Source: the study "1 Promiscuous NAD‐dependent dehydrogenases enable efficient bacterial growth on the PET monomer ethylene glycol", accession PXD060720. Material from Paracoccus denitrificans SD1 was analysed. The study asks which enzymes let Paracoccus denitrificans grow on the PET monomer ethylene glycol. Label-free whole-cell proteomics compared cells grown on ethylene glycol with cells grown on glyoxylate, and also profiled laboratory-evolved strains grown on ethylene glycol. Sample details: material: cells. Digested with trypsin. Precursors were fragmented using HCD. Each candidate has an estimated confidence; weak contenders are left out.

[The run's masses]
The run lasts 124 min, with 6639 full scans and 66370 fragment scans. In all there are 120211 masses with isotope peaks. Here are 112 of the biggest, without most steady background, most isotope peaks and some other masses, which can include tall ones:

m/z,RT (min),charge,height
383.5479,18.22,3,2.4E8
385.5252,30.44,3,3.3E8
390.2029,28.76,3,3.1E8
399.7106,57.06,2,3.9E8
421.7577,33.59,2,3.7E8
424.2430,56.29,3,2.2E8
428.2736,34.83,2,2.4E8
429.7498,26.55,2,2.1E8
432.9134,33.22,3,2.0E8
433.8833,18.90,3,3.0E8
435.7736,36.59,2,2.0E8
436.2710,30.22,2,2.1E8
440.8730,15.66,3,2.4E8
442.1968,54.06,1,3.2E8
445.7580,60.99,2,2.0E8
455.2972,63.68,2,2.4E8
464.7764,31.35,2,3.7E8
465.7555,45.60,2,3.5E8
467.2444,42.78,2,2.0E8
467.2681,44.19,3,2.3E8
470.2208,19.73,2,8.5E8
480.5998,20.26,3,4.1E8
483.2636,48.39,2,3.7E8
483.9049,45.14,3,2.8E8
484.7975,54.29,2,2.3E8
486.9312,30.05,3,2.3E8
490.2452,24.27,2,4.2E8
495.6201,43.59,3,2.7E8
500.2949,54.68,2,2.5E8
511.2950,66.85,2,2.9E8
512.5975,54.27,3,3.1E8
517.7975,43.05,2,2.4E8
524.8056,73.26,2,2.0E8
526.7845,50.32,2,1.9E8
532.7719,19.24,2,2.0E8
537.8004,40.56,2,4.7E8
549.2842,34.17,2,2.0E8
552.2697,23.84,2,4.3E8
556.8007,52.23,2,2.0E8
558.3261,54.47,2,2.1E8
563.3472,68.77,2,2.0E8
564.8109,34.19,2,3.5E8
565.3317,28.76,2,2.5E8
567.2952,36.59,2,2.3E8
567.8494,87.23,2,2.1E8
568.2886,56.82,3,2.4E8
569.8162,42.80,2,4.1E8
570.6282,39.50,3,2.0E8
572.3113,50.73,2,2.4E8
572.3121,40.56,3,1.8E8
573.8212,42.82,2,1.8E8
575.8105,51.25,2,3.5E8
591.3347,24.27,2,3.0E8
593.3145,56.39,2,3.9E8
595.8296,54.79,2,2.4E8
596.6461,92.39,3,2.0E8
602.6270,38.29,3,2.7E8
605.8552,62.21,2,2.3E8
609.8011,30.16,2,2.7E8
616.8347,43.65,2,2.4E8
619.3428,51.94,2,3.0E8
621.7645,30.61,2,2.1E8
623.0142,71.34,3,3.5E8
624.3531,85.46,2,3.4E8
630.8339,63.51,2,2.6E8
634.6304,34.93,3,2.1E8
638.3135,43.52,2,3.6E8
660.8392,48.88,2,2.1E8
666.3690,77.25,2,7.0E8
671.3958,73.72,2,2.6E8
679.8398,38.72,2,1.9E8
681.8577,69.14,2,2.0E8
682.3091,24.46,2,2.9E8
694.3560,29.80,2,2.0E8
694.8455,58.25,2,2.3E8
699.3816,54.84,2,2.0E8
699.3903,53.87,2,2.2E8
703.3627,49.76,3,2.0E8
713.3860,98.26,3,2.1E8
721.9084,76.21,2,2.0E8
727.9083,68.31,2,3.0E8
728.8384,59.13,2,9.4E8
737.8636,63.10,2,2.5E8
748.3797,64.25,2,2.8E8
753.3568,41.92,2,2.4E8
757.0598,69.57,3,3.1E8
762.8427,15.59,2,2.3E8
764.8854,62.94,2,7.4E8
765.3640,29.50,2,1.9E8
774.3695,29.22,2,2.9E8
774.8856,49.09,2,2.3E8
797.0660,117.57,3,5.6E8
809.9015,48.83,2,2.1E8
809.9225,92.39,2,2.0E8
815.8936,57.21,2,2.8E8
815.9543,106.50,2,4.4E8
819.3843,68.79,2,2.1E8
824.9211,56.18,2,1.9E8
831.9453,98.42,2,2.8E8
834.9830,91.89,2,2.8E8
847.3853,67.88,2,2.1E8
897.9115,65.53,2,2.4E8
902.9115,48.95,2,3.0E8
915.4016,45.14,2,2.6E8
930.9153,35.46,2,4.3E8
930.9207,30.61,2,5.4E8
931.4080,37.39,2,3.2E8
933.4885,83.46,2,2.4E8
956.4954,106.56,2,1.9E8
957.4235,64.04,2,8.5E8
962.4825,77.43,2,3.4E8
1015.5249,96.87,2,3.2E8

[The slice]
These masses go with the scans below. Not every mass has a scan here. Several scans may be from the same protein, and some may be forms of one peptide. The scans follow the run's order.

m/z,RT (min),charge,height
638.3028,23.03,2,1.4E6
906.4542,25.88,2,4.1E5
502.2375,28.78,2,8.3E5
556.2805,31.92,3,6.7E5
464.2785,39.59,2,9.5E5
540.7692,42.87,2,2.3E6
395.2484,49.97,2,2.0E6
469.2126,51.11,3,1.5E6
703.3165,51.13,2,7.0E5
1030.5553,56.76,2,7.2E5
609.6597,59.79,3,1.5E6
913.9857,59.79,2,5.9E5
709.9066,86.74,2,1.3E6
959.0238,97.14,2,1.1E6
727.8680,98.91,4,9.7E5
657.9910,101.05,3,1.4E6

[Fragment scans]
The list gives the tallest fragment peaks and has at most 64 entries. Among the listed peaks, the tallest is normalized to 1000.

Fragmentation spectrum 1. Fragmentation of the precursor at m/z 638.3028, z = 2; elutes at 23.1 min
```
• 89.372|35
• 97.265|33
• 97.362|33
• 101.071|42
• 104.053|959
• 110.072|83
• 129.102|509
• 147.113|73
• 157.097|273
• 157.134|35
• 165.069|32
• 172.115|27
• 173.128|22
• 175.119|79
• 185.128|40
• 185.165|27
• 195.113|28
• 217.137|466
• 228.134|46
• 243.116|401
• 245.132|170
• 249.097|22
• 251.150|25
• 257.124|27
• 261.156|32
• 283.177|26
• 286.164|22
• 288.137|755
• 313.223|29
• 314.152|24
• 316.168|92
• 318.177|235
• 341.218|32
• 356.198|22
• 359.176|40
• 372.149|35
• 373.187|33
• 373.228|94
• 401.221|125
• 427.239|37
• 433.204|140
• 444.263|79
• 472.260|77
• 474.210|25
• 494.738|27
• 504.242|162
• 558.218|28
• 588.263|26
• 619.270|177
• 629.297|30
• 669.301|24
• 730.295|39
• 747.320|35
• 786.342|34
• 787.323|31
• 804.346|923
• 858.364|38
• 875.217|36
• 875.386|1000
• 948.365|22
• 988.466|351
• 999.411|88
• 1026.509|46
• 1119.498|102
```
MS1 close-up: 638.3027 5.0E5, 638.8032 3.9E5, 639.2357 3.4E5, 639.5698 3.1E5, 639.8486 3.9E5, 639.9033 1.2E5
Peak annotations: 875.386 = y9, 104.053 = M immonium, 804.346 = y8, 288.137 = b3, 129.102 = a2, 217.137 = internal ML-CO, 988.466 = y10, 157.097 = b2, 318.177 = y3, 619.270 = y6, 245.132 = internal ML, 504.242 = y5, 433.204 = y4, 401.221 = b4, 1119.498 = y11, 373.228 = a4, 316.168 = internal MLA, 444.263 = a5, 472.260 = b5, 147.113 = y1, 101.071 = Q immonium, 185.128 = internal LA, 730.295 = y7-NH3, 858.364 = y9-NH3, 157.134 = internal LA-CO, 747.320 = y7, 372.149 = internal AGQD, 786.342 = y8-H2O, 261.156 = y2, 787.323 = y8-NH3, 629.297 = p-H2O^2, 257.124 = internal AGQ, 494.738 = y10^2
Top candidate: GVMLAGQDADGNK
Probability correct: 0.99

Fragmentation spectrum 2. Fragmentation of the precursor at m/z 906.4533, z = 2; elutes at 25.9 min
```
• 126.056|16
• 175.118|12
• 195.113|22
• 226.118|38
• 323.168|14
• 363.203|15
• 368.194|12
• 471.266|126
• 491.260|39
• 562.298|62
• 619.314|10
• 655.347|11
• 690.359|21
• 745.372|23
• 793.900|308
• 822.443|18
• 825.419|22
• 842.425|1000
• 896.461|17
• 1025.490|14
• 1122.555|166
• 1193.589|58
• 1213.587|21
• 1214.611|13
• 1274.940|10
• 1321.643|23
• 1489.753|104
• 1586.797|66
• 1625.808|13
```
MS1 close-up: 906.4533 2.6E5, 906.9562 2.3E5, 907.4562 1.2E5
Peak annotations: 842.425 = y18^2, 793.900 = y17^2, 1122.555 = y11, 471.266 = y4, 1489.753 = y16, 1586.797 = y17, 1193.589 = y12, 491.260 = b6, 226.118 = b3, 745.372 = y16^2, 1321.643 = y14, 825.419 = y8, 195.113 = internal PP, 690.359 = b9, 896.461 = y9, 363.203 = internal APPP, 1025.490 = y10, 323.168 = b4, 368.194 = internal PAGAA, 175.118 = y1, 619.314 = b8
Top candidate: GAPPPAGAAPEAPAADAPQR
Probability correct: 0.99

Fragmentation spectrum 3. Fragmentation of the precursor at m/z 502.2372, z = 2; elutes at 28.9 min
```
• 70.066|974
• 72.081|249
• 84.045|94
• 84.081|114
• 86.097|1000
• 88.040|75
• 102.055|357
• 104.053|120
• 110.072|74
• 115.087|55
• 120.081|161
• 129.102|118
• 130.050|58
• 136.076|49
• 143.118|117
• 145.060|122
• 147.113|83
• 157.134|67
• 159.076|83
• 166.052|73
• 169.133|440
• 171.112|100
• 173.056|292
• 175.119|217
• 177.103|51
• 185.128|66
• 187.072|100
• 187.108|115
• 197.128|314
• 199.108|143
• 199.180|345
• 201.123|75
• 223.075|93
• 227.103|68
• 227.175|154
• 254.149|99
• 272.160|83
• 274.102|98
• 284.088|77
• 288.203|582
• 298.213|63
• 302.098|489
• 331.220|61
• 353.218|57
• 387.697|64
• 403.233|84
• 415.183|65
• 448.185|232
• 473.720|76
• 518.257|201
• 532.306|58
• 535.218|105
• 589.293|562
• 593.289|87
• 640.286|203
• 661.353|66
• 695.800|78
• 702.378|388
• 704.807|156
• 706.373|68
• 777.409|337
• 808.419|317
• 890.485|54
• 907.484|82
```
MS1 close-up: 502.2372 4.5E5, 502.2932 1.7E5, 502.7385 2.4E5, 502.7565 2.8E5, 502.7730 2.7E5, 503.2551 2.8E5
Peak annotations: 86.097 = L/I immonium, 288.203 = y2, 589.293 = y5, 302.098 = b3, 702.378 = y6, 102.055 = E immonium, 173.056 = b2, 175.119 = y1, 518.257 = y4, 145.060 = a2, 274.102 = a3, 84.045 = E-H2O immonium, 403.233 = y3, 284.088 = b3-H2O, 88.040 = a1, 415.183 = b4
Top candidate: DGELADDIR
Probability correct: 0.99

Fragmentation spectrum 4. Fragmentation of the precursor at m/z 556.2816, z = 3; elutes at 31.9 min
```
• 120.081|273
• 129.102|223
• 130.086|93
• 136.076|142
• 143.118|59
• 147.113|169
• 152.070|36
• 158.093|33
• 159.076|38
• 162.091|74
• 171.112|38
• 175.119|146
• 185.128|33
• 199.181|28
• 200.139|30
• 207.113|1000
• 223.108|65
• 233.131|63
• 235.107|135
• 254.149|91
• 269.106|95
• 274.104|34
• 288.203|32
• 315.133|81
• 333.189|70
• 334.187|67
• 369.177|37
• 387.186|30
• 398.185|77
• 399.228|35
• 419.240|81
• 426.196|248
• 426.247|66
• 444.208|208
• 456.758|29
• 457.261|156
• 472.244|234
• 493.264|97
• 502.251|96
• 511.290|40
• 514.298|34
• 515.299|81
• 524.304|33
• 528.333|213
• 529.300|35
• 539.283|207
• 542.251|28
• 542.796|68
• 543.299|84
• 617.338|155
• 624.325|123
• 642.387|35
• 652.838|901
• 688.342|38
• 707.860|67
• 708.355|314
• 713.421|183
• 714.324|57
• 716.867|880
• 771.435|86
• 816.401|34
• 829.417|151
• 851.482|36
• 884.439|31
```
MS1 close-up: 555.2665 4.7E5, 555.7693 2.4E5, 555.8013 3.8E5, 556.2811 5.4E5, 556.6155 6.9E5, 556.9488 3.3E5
Peak annotations: 207.113 = a2, 652.838 = y12^2, 716.867 = y13^2, 708.355 = y13-NH3^2, 120.081 = F immonium, 617.338 = y6, 829.417 = y8, 175.119 = y1, 136.076 = Y immonium, 235.107 = b2, 624.325 = y11^2, 493.264 = y9^2, 543.299 = y10^2+i, 419.240 = internal YVR, 333.189 = y3, 542.796 = y10^2, 707.860 = y13-H2O^2, 159.076 = internal GT, 158.093 = y1-NH3
Top candidate: SFQGYVRPDGQVGTR
Probability correct: 0.99

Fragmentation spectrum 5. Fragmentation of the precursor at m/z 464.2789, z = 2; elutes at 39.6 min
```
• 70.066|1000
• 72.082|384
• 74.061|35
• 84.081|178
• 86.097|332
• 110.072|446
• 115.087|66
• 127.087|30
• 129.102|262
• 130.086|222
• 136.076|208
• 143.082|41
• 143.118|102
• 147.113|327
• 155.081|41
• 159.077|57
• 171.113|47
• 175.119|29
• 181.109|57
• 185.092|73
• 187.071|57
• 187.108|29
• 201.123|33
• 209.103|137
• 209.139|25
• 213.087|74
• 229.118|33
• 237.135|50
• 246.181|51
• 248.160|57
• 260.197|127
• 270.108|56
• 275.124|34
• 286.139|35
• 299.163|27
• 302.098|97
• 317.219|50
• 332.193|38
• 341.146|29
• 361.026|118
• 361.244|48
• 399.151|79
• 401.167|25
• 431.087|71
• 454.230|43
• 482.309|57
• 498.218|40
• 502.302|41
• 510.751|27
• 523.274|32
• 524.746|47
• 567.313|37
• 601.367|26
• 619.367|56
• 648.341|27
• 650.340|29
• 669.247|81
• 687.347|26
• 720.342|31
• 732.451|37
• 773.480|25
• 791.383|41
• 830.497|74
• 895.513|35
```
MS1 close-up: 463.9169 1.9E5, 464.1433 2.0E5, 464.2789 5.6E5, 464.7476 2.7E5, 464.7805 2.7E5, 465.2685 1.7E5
Peak annotations: 70.066 = P immonium, 86.097 = L/I immonium, 147.113 = y1, 129.102 = y1-H2O, 130.086 = y1-NH3, 84.081 = K-NH3 immonium, 830.497 = y8, 248.160 = y2, 270.108 = b3, 361.244 = y3, 454.230 = b5, 155.081 = b2, 567.313 = b6, 74.061 = T immonium, 127.087 = a2, 341.146 = b4, 773.480 = y7
Top candidate: PGDALILTK
Probability correct: 0.90

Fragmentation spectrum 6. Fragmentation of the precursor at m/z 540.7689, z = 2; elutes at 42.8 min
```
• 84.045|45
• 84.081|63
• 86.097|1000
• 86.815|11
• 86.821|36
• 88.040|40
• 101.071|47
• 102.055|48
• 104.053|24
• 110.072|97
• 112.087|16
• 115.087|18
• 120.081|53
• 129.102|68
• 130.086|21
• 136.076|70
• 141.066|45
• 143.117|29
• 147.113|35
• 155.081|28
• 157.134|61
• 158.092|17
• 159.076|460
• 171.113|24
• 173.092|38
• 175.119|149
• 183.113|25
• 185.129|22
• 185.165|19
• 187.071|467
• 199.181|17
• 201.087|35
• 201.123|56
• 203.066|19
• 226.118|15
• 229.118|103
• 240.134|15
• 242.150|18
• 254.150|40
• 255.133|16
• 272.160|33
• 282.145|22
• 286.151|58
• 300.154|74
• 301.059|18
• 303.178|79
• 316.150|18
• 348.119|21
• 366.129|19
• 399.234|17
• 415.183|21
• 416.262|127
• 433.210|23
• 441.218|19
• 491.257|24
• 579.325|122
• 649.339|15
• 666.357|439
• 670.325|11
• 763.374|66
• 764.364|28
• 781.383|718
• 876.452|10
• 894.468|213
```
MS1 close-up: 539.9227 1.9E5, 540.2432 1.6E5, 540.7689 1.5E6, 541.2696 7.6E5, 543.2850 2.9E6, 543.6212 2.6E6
Peak annotations: 86.097 = L/I immonium, 781.383 = y6, 187.071 = b2, 159.076 = a2, 666.357 = y5, 894.468 = y7, 175.119 = y1, 416.262 = y3, 579.325 = y4, 229.118 = internal LD, 303.178 = y2, 300.154 = b3, 136.076 = Y immonium, 763.374 = y6-H2O, 157.134 = internal AL-CO, 286.151 = y2-NH3, 201.123 = internal LD-CO, 101.071 = Q immonium, 84.045 = Q-NH3 immonium, 88.040 = a1, 272.160 = a3, 764.364 = y6-NH3, 185.129 = internal AL, 282.145 = b3-H2O, 348.119 = internal DSY-H2O, 415.183 = b4, 366.129 = internal DSY, 203.066 = internal DS, 242.150 = internal IQ, 316.150 = internal LDS, 158.092 = y1-NH3, 399.234 = y3-NH3, 112.087 = R-NH3 immonium, 876.452 = y7-H2O
Top candidate: DALDSYIQR
Probability correct: 0.99

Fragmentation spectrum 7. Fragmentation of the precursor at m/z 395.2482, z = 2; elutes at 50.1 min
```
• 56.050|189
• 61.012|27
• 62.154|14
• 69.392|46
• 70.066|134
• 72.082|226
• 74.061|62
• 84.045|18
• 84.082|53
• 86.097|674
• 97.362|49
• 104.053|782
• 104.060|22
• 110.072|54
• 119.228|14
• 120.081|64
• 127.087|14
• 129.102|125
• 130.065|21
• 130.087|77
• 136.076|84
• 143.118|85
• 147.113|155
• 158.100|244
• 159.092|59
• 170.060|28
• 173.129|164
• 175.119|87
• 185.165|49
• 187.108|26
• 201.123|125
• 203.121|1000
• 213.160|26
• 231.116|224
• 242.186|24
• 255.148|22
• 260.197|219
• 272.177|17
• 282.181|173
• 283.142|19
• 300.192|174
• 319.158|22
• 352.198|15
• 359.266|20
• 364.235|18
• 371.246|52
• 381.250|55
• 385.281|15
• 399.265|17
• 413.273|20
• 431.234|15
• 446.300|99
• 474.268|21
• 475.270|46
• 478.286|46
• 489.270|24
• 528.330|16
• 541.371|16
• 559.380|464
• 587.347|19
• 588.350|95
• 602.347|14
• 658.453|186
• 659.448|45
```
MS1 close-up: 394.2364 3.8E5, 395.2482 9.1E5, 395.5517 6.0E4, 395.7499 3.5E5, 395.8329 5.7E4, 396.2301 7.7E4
Peak annotations: 203.121 = a2, 104.053 = M immonium, 86.097 = L/I immonium, 559.380 = y5, 72.082 = V immonium, 231.116 = b2, 260.197 = y2, 658.453 = y6, 300.192 = internal VLS, 282.181 = internal VLS-H2O, 173.129 = internal LS-CO, 147.113 = y1, 129.102 = y1-H2O, 201.123 = internal LS, 446.300 = y4, 130.087 = y1-NH3, 84.082 = K-NH3 immonium, 185.165 = internal VL-CO, 187.108 = internal SV, 213.160 = internal VL, 242.186 = y2-H2O, 413.273 = internal LSVI, 359.266 = y3, 541.371 = y5-H2O, 431.234 = b4
Top candidate: MVLSVIK
Probability correct: 0.99

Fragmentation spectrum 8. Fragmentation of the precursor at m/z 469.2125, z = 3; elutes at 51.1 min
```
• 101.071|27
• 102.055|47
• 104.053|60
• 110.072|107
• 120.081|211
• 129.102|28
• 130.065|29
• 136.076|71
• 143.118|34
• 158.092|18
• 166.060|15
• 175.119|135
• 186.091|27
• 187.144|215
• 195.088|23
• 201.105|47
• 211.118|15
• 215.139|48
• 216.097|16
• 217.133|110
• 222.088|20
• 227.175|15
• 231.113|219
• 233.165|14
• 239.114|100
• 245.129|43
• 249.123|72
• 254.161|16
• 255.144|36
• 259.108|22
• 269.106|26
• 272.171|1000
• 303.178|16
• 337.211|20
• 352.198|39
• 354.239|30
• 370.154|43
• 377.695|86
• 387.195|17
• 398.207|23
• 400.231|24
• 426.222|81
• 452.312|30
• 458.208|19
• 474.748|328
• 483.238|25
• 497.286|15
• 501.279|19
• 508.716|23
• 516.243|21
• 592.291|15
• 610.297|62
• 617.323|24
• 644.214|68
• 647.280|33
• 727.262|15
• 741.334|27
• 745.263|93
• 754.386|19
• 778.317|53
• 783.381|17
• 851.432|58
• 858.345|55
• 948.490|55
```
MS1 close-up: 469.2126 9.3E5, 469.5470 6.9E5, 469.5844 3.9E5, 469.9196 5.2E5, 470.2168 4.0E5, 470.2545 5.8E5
Peak annotations: 272.171 = y2, 120.081 = F immonium, 175.119 = y1, 110.072 = H immonium, 239.114 = internal TH, 249.123 = a2, 610.297 = b5-H2O, 104.053 = M immonium, 778.317 = y6, 102.055 = a1, 370.154 = internal THM, 352.198 = internal LTH, 255.144 = y2-NH3, 647.280 = y5, 741.334 = b6-H2O, 269.106 = internal HM, 483.238 = internal LTHM, 508.716 = y8^2, 259.108 = b2-H2O, 516.243 = y4, 158.092 = y1-NH3, 387.195 = y3, 254.161 = y2-H2O, 211.118 = internal TH-CO
Top candidate: EFLTHMMEDPR
Probability correct: 0.99
Apparently also in the isolation window: TLPFPPHEEIAR (3+), giving 215.139 = b2, 617.323 = y5, 754.386 = y6, 851.432 = y7, 948.490 = y8

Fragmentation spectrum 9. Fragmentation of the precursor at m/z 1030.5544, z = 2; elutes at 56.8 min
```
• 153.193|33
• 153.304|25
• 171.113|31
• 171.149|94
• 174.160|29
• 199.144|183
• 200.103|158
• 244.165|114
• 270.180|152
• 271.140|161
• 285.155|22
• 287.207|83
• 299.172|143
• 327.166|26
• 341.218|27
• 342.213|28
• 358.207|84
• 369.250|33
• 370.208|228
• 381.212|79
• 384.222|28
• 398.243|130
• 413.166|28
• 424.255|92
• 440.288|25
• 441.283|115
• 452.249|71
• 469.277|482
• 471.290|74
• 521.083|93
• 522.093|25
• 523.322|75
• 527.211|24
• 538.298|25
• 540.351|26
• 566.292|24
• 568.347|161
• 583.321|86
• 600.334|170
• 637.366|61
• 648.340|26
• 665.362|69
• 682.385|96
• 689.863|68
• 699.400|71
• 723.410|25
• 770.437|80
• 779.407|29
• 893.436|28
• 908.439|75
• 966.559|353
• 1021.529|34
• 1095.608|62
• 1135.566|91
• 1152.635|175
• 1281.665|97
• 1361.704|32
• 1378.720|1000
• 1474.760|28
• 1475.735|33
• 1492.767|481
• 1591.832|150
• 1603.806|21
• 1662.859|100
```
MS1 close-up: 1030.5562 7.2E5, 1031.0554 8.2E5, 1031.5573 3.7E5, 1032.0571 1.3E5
Peak annotations: 1378.720 = y13, 469.277 = b5, 1492.767 = y14, 966.559 = y9, 370.208 = internal VAQA, 199.144 = b2, 1152.635 = y11, 600.334 = y5, 568.347 = b6, 271.140 = internal AQA, 200.103 = internal AQ, 270.180 = b3, 1591.832 = y15, 299.172 = internal VAQ, 398.243 = b4, 441.283 = a5, 244.165 = y2, 1662.859 = y16, 1281.665 = y12, 682.385 = b7, 171.149 = a2, 358.207 = y3, 770.437 = y7, 381.212 = b4-NH3, 471.290 = y4, 699.400 = y6, 452.249 = b5-NH3, 665.362 = b7-NH3, 689.863 = y13^2, 1095.608 = y10, 1475.735 = y14-NH3, 1361.704 = b14, 171.113 = internal VA, 413.166 = internal PEGE, 1474.760 = y14-H2O, 540.351 = a6, 285.155 = internal AVN
Top candidate: VVAQAVNPEGEPVAVELNPK
Probability correct: 0.99

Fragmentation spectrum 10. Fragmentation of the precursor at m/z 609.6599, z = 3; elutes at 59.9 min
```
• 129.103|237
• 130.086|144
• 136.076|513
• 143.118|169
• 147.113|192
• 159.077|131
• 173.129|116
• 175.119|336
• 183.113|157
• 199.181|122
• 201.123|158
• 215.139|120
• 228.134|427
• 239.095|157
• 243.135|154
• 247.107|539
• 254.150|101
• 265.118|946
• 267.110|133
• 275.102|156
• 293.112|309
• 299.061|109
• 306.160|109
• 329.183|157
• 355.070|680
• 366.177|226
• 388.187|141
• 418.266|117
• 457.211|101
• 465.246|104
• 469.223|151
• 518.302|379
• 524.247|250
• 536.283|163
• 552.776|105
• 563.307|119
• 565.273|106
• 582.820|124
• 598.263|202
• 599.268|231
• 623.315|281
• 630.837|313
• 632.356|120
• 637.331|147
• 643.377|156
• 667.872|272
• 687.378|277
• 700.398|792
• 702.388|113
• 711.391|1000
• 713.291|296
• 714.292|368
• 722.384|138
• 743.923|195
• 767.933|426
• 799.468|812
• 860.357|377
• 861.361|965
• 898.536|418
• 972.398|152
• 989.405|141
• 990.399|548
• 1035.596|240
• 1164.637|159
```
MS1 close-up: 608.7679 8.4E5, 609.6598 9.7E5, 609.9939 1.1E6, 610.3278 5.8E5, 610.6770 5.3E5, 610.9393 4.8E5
Peak annotations: 711.391 = y14^2, 265.118 = a2, 799.468 = y8, 700.398 = y7, 136.076 = Y immonium, 767.933 = y15^2, 898.536 = y9, 518.302 = y10^2, 293.112 = b2, 667.872 = y13^2, 1035.596 = y10, 129.103 = y1-H2O, 366.177 = internal VEH, 147.113 = y1, 1164.637 = y11, 201.123 = y4-NH3^2, 275.102 = b2-H2O, 643.377 = y6, 130.086 = y1-NH3, 388.187 = b3-H2O, 267.110 = internal EH, 159.077 = internal SA, 582.820 = y11^2, 632.356 = y12^2, 418.266 = y4, 702.388 = y14-H2O^2, 465.246 = internal VEHV, 254.150 = internal VGP
Top candidate: EYLSAVEHVVGPQTGIK
Probability correct: 0.99
Apparently also in the isolation window: GGLEFDEYMR (2+), giving 175.119 = y1, 228.134 = b3, 306.160 = y2, 469.223 = y3, 598.263 = y4, 713.291 = y5, 860.357 = y6, 989.405 = y7

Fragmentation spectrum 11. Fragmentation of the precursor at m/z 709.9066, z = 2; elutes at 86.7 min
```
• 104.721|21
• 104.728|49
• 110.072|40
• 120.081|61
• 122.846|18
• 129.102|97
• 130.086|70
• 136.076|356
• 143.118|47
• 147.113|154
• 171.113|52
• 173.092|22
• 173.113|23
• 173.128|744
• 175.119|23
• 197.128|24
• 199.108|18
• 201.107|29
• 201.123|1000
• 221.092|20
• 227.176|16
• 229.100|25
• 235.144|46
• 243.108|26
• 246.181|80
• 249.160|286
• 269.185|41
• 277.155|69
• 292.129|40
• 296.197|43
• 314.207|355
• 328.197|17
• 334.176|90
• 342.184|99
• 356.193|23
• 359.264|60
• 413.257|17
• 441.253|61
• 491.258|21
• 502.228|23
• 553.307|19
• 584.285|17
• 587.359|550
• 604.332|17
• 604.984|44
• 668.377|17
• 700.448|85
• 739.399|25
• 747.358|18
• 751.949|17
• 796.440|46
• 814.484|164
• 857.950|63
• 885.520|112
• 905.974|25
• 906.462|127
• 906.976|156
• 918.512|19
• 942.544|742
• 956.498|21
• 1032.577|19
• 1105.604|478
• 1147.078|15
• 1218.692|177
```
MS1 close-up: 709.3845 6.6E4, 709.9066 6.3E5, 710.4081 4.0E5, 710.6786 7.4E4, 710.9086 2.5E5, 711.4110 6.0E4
Peak annotations: 201.123 = b2, 173.128 = a2, 942.544 = y9, 587.359 = y5, 1105.604 = y10, 136.076 = Y immonium, 314.207 = b3, 249.160 = internal LY-CO, 1218.692 = y11, 814.484 = y7, 147.113 = y1, 885.520 = y8, 342.184 = internal LPM, 129.102 = y1-H2O, 334.176 = internal LYG, 700.448 = y6, 246.181 = y2, 130.086 = y1-NH3, 277.155 = internal LY, 441.253 = internal PMLV, 359.264 = y3, 296.197 = b3-H2O, 292.129 = internal YGA, 201.107 = internal PM-CO, 243.108 = internal GAN, 229.100 = internal PM, 356.193 = internal GANL, 221.092 = internal YG, 553.307 = y10^2, 227.176 = internal IL
Top candidate: SILYGANLPMLVK
Probability correct: 0.99

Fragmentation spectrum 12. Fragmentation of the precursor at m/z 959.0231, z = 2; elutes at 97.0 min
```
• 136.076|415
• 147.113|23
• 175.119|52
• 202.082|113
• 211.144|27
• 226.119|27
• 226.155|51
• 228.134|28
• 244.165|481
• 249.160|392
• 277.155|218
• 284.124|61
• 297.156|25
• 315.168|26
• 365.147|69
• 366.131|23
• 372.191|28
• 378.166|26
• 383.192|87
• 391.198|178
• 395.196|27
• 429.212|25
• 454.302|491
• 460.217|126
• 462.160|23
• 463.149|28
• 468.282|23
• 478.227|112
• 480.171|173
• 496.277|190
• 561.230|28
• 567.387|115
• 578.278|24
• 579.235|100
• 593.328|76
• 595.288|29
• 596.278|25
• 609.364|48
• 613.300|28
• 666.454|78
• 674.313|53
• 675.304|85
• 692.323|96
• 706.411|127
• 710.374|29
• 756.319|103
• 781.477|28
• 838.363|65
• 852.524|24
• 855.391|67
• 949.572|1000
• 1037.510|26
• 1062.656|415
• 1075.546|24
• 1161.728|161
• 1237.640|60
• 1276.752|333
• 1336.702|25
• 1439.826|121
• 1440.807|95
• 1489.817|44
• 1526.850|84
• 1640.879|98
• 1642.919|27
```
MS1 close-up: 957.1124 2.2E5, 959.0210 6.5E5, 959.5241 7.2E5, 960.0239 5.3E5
Peak annotations: 949.572 = y9, 454.302 = y4, 244.165 = y2, 1062.656 = y10, 136.076 = Y immonium, 249.160 = a2, 1276.752 = y12, 277.155 = b2, 496.277 = internal PADVL, 391.198 = b3, 480.171 = internal NSYD, 1161.728 = y11, 460.217 = b4-H2O, 1439.826 = y13, 567.387 = y5, 202.082 = internal NS, 478.227 = b4, 756.319 = b6, 1640.879 = y15, 383.192 = internal PADV, 1526.850 = y14, 666.454 = y6, 593.328 = internal PADVLP, 365.147 = internal NSY, 855.391 = b7, 838.363 = b7-NH3, 284.124 = internal PAD, 226.155 = y2-H2O, 781.477 = y7, 228.134 = internal IN, 211.144 = internal LP, 378.166 = internal YDV, 315.168 = internal INS, 297.156 = internal INS-H2O, 852.524 = y8, 147.113 = y1, 366.131 = internal SYD
Top candidate: YINSYDVLPADVLPIPK
Probability correct: 0.99

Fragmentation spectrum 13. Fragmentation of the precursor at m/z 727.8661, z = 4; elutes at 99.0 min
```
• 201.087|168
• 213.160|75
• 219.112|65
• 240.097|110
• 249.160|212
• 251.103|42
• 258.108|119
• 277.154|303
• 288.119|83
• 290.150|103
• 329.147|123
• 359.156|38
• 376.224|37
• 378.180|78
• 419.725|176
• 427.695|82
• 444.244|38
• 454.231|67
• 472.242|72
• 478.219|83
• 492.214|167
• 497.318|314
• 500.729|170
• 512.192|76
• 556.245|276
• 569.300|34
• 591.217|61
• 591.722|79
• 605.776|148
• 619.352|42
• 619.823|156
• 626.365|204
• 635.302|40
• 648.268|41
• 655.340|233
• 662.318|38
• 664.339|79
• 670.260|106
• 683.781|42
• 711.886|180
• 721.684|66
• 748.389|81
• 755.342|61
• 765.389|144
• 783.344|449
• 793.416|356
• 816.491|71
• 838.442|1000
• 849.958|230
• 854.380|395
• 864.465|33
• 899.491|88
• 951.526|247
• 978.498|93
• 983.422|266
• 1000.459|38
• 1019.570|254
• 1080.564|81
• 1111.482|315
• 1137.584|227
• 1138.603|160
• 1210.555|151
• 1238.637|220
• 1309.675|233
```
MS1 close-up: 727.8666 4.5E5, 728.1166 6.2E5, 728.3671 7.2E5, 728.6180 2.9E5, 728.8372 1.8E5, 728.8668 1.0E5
Peak annotations: 838.442 = y7, 783.344 = b8, 854.380 = b9, 793.416 = y14^2, 1111.482 = b11, 497.318 = y4, 277.154 = internal IY, 556.245 = b11^2, 983.422 = b10, 951.526 = y8, 1309.675 = y12, 655.340 = y12^2, 849.958 = y15^2, 1137.584 = y10, 1238.637 = y11, 249.160 = y4^2, 626.365 = y5, 711.886 = y13^2, 419.725 = y7^2, 201.087 = internal AE, 492.214 = b10^2, 619.823 = y11^2, 1210.555 = b12, 605.776 = b12^2, 329.147 = internal AEQ, 258.108 = internal EQ, 240.097 = internal EQ-H2O, 670.260 = b7, 899.491 = y16^2, 288.119 = internal TGE, 427.695 = b9^2, 1080.564 = y9, 512.192 = b5, 213.160 = internal VI, 359.156 = internal ATGE, 662.318 = b13^2, 376.224 = internal VIY, 569.300 = y10^2
Top candidate: MGDHATGIAEQVIYLATGELPDEPRPK
Probability correct: 0.99

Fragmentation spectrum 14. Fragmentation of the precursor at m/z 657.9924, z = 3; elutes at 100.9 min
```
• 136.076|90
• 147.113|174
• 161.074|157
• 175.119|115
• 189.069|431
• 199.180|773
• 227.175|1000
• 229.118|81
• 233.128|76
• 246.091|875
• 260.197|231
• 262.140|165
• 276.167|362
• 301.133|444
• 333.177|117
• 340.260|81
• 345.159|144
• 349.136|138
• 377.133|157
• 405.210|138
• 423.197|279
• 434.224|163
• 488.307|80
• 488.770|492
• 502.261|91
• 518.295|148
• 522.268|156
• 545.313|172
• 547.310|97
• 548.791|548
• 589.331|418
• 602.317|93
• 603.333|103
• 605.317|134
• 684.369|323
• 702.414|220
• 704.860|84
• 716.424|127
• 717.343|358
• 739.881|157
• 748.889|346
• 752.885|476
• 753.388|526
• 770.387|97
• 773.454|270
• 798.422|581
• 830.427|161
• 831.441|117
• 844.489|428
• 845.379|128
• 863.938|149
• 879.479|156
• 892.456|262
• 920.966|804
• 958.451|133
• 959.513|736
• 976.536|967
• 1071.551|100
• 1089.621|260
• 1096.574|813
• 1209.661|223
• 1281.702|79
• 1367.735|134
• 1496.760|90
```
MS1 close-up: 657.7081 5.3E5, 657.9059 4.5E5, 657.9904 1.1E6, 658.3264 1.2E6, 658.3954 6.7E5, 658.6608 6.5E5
Peak annotations: 246.091 = b3, 1096.574 = y10, 920.966 = y18^2, 959.513 = y9, 798.422 = y15^2, 548.791 = y10^2, 189.069 = b2, 844.489 = y8, 589.331 = y5, 276.167 = y2, 748.889 = y14^2, 684.369 = y13^2, 773.454 = y7, 892.456 = y17^2, 1209.661 = y11, 702.414 = y6, 377.133 = b4, 161.074 = a2, 739.881 = y14-H2O^2, 863.938 = y16^2, 518.295 = y4, 345.159 = internal GGMV, 349.136 = a4, 405.210 = y3, 1367.735 = y13, 175.119 = y1, 1496.760 = y14, 229.118 = internal VE
Top candidate: MGGMVESAIHDAAIALETR
Probability correct: 0.99

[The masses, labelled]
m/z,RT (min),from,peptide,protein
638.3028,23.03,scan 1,GVMLAGQDADGNK,PepSY domain-containing protein (A1B1M4)
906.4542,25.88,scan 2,GAPPPAGAAPEAPAADAPQR,PepSY domain-containing protein (A1B1M4)
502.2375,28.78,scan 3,DGELADDIR,Phosphate-specific transport system accessory protein PhoU (A1BA46)
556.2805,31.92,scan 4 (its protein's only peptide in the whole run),SFQGYVRPDGQVGTR,Altronate dehydratase (A1BB38) (rests on one peptide)
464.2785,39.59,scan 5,PGDALILTK,-
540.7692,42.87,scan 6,DALDSYIQR,Phosphate-specific transport system accessory protein PhoU (A1BA46)
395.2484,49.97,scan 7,MVLSVIK,Phosphate-specific transport system accessory protein PhoU (A1BA46)
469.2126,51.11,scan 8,EFLTHMMEDPR,Phosphate-specific transport system accessory protein PhoU (A1BA46)
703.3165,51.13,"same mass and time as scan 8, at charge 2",EFLTHMMEDPR,Phosphate-specific transport system accessory protein PhoU (A1BA46)
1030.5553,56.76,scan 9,VVAQAVNPEGEPVAVELNPK,PepSY domain-containing protein (A1B1M4)
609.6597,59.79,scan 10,EYLSAVEHVVGPQTGIK,PTS system fructose subfamily IIA component (A1B5Y9)
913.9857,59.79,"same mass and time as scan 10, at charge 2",EYLSAVEHVVGPQTGIK,PTS system fructose subfamily IIA component (A1B5Y9)
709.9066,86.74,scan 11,SILYGANLPMLVK,PTS system fructose subfamily IIA component (A1B5Y9)
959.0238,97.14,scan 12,YINSYDVLPADVLPIPK,PTS system fructose subfamily IIA component (A1B5Y9)
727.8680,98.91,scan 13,MGDHATGIAEQVIYLATGELPDEPRPK,Phosphate-specific transport system accessory protein PhoU (A1BA46)
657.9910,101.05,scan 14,MGGMVESAIHDAAIALETR,Phosphate-specific transport system accessory protein PhoU (A1BA46)

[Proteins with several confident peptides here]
- Scans 1, 2 and 9: 3 peptides of PepSY domain-containing protein (Pden_1313, A1B1M4). These scans cover residues 132-144, 209-228 and 264-283 of its 292 residues.
- Scans 3, 6, 7, 8, 13 and 14: 6 peptides of Phosphate-specific transport system accessory protein PhoU (Pden_4326, A1BA46). These scans cover residues 25-52, 85-91, 139-147, 172-182 and 200-226 of its 236 residues.
- Scans 10, 11 and 12: 3 peptides of PTS system fructose subfamily IIA component (Pden_2849, A1B5Y9). These scans cover residues 15-31, 86-98 and 121-137 of its 141 residues.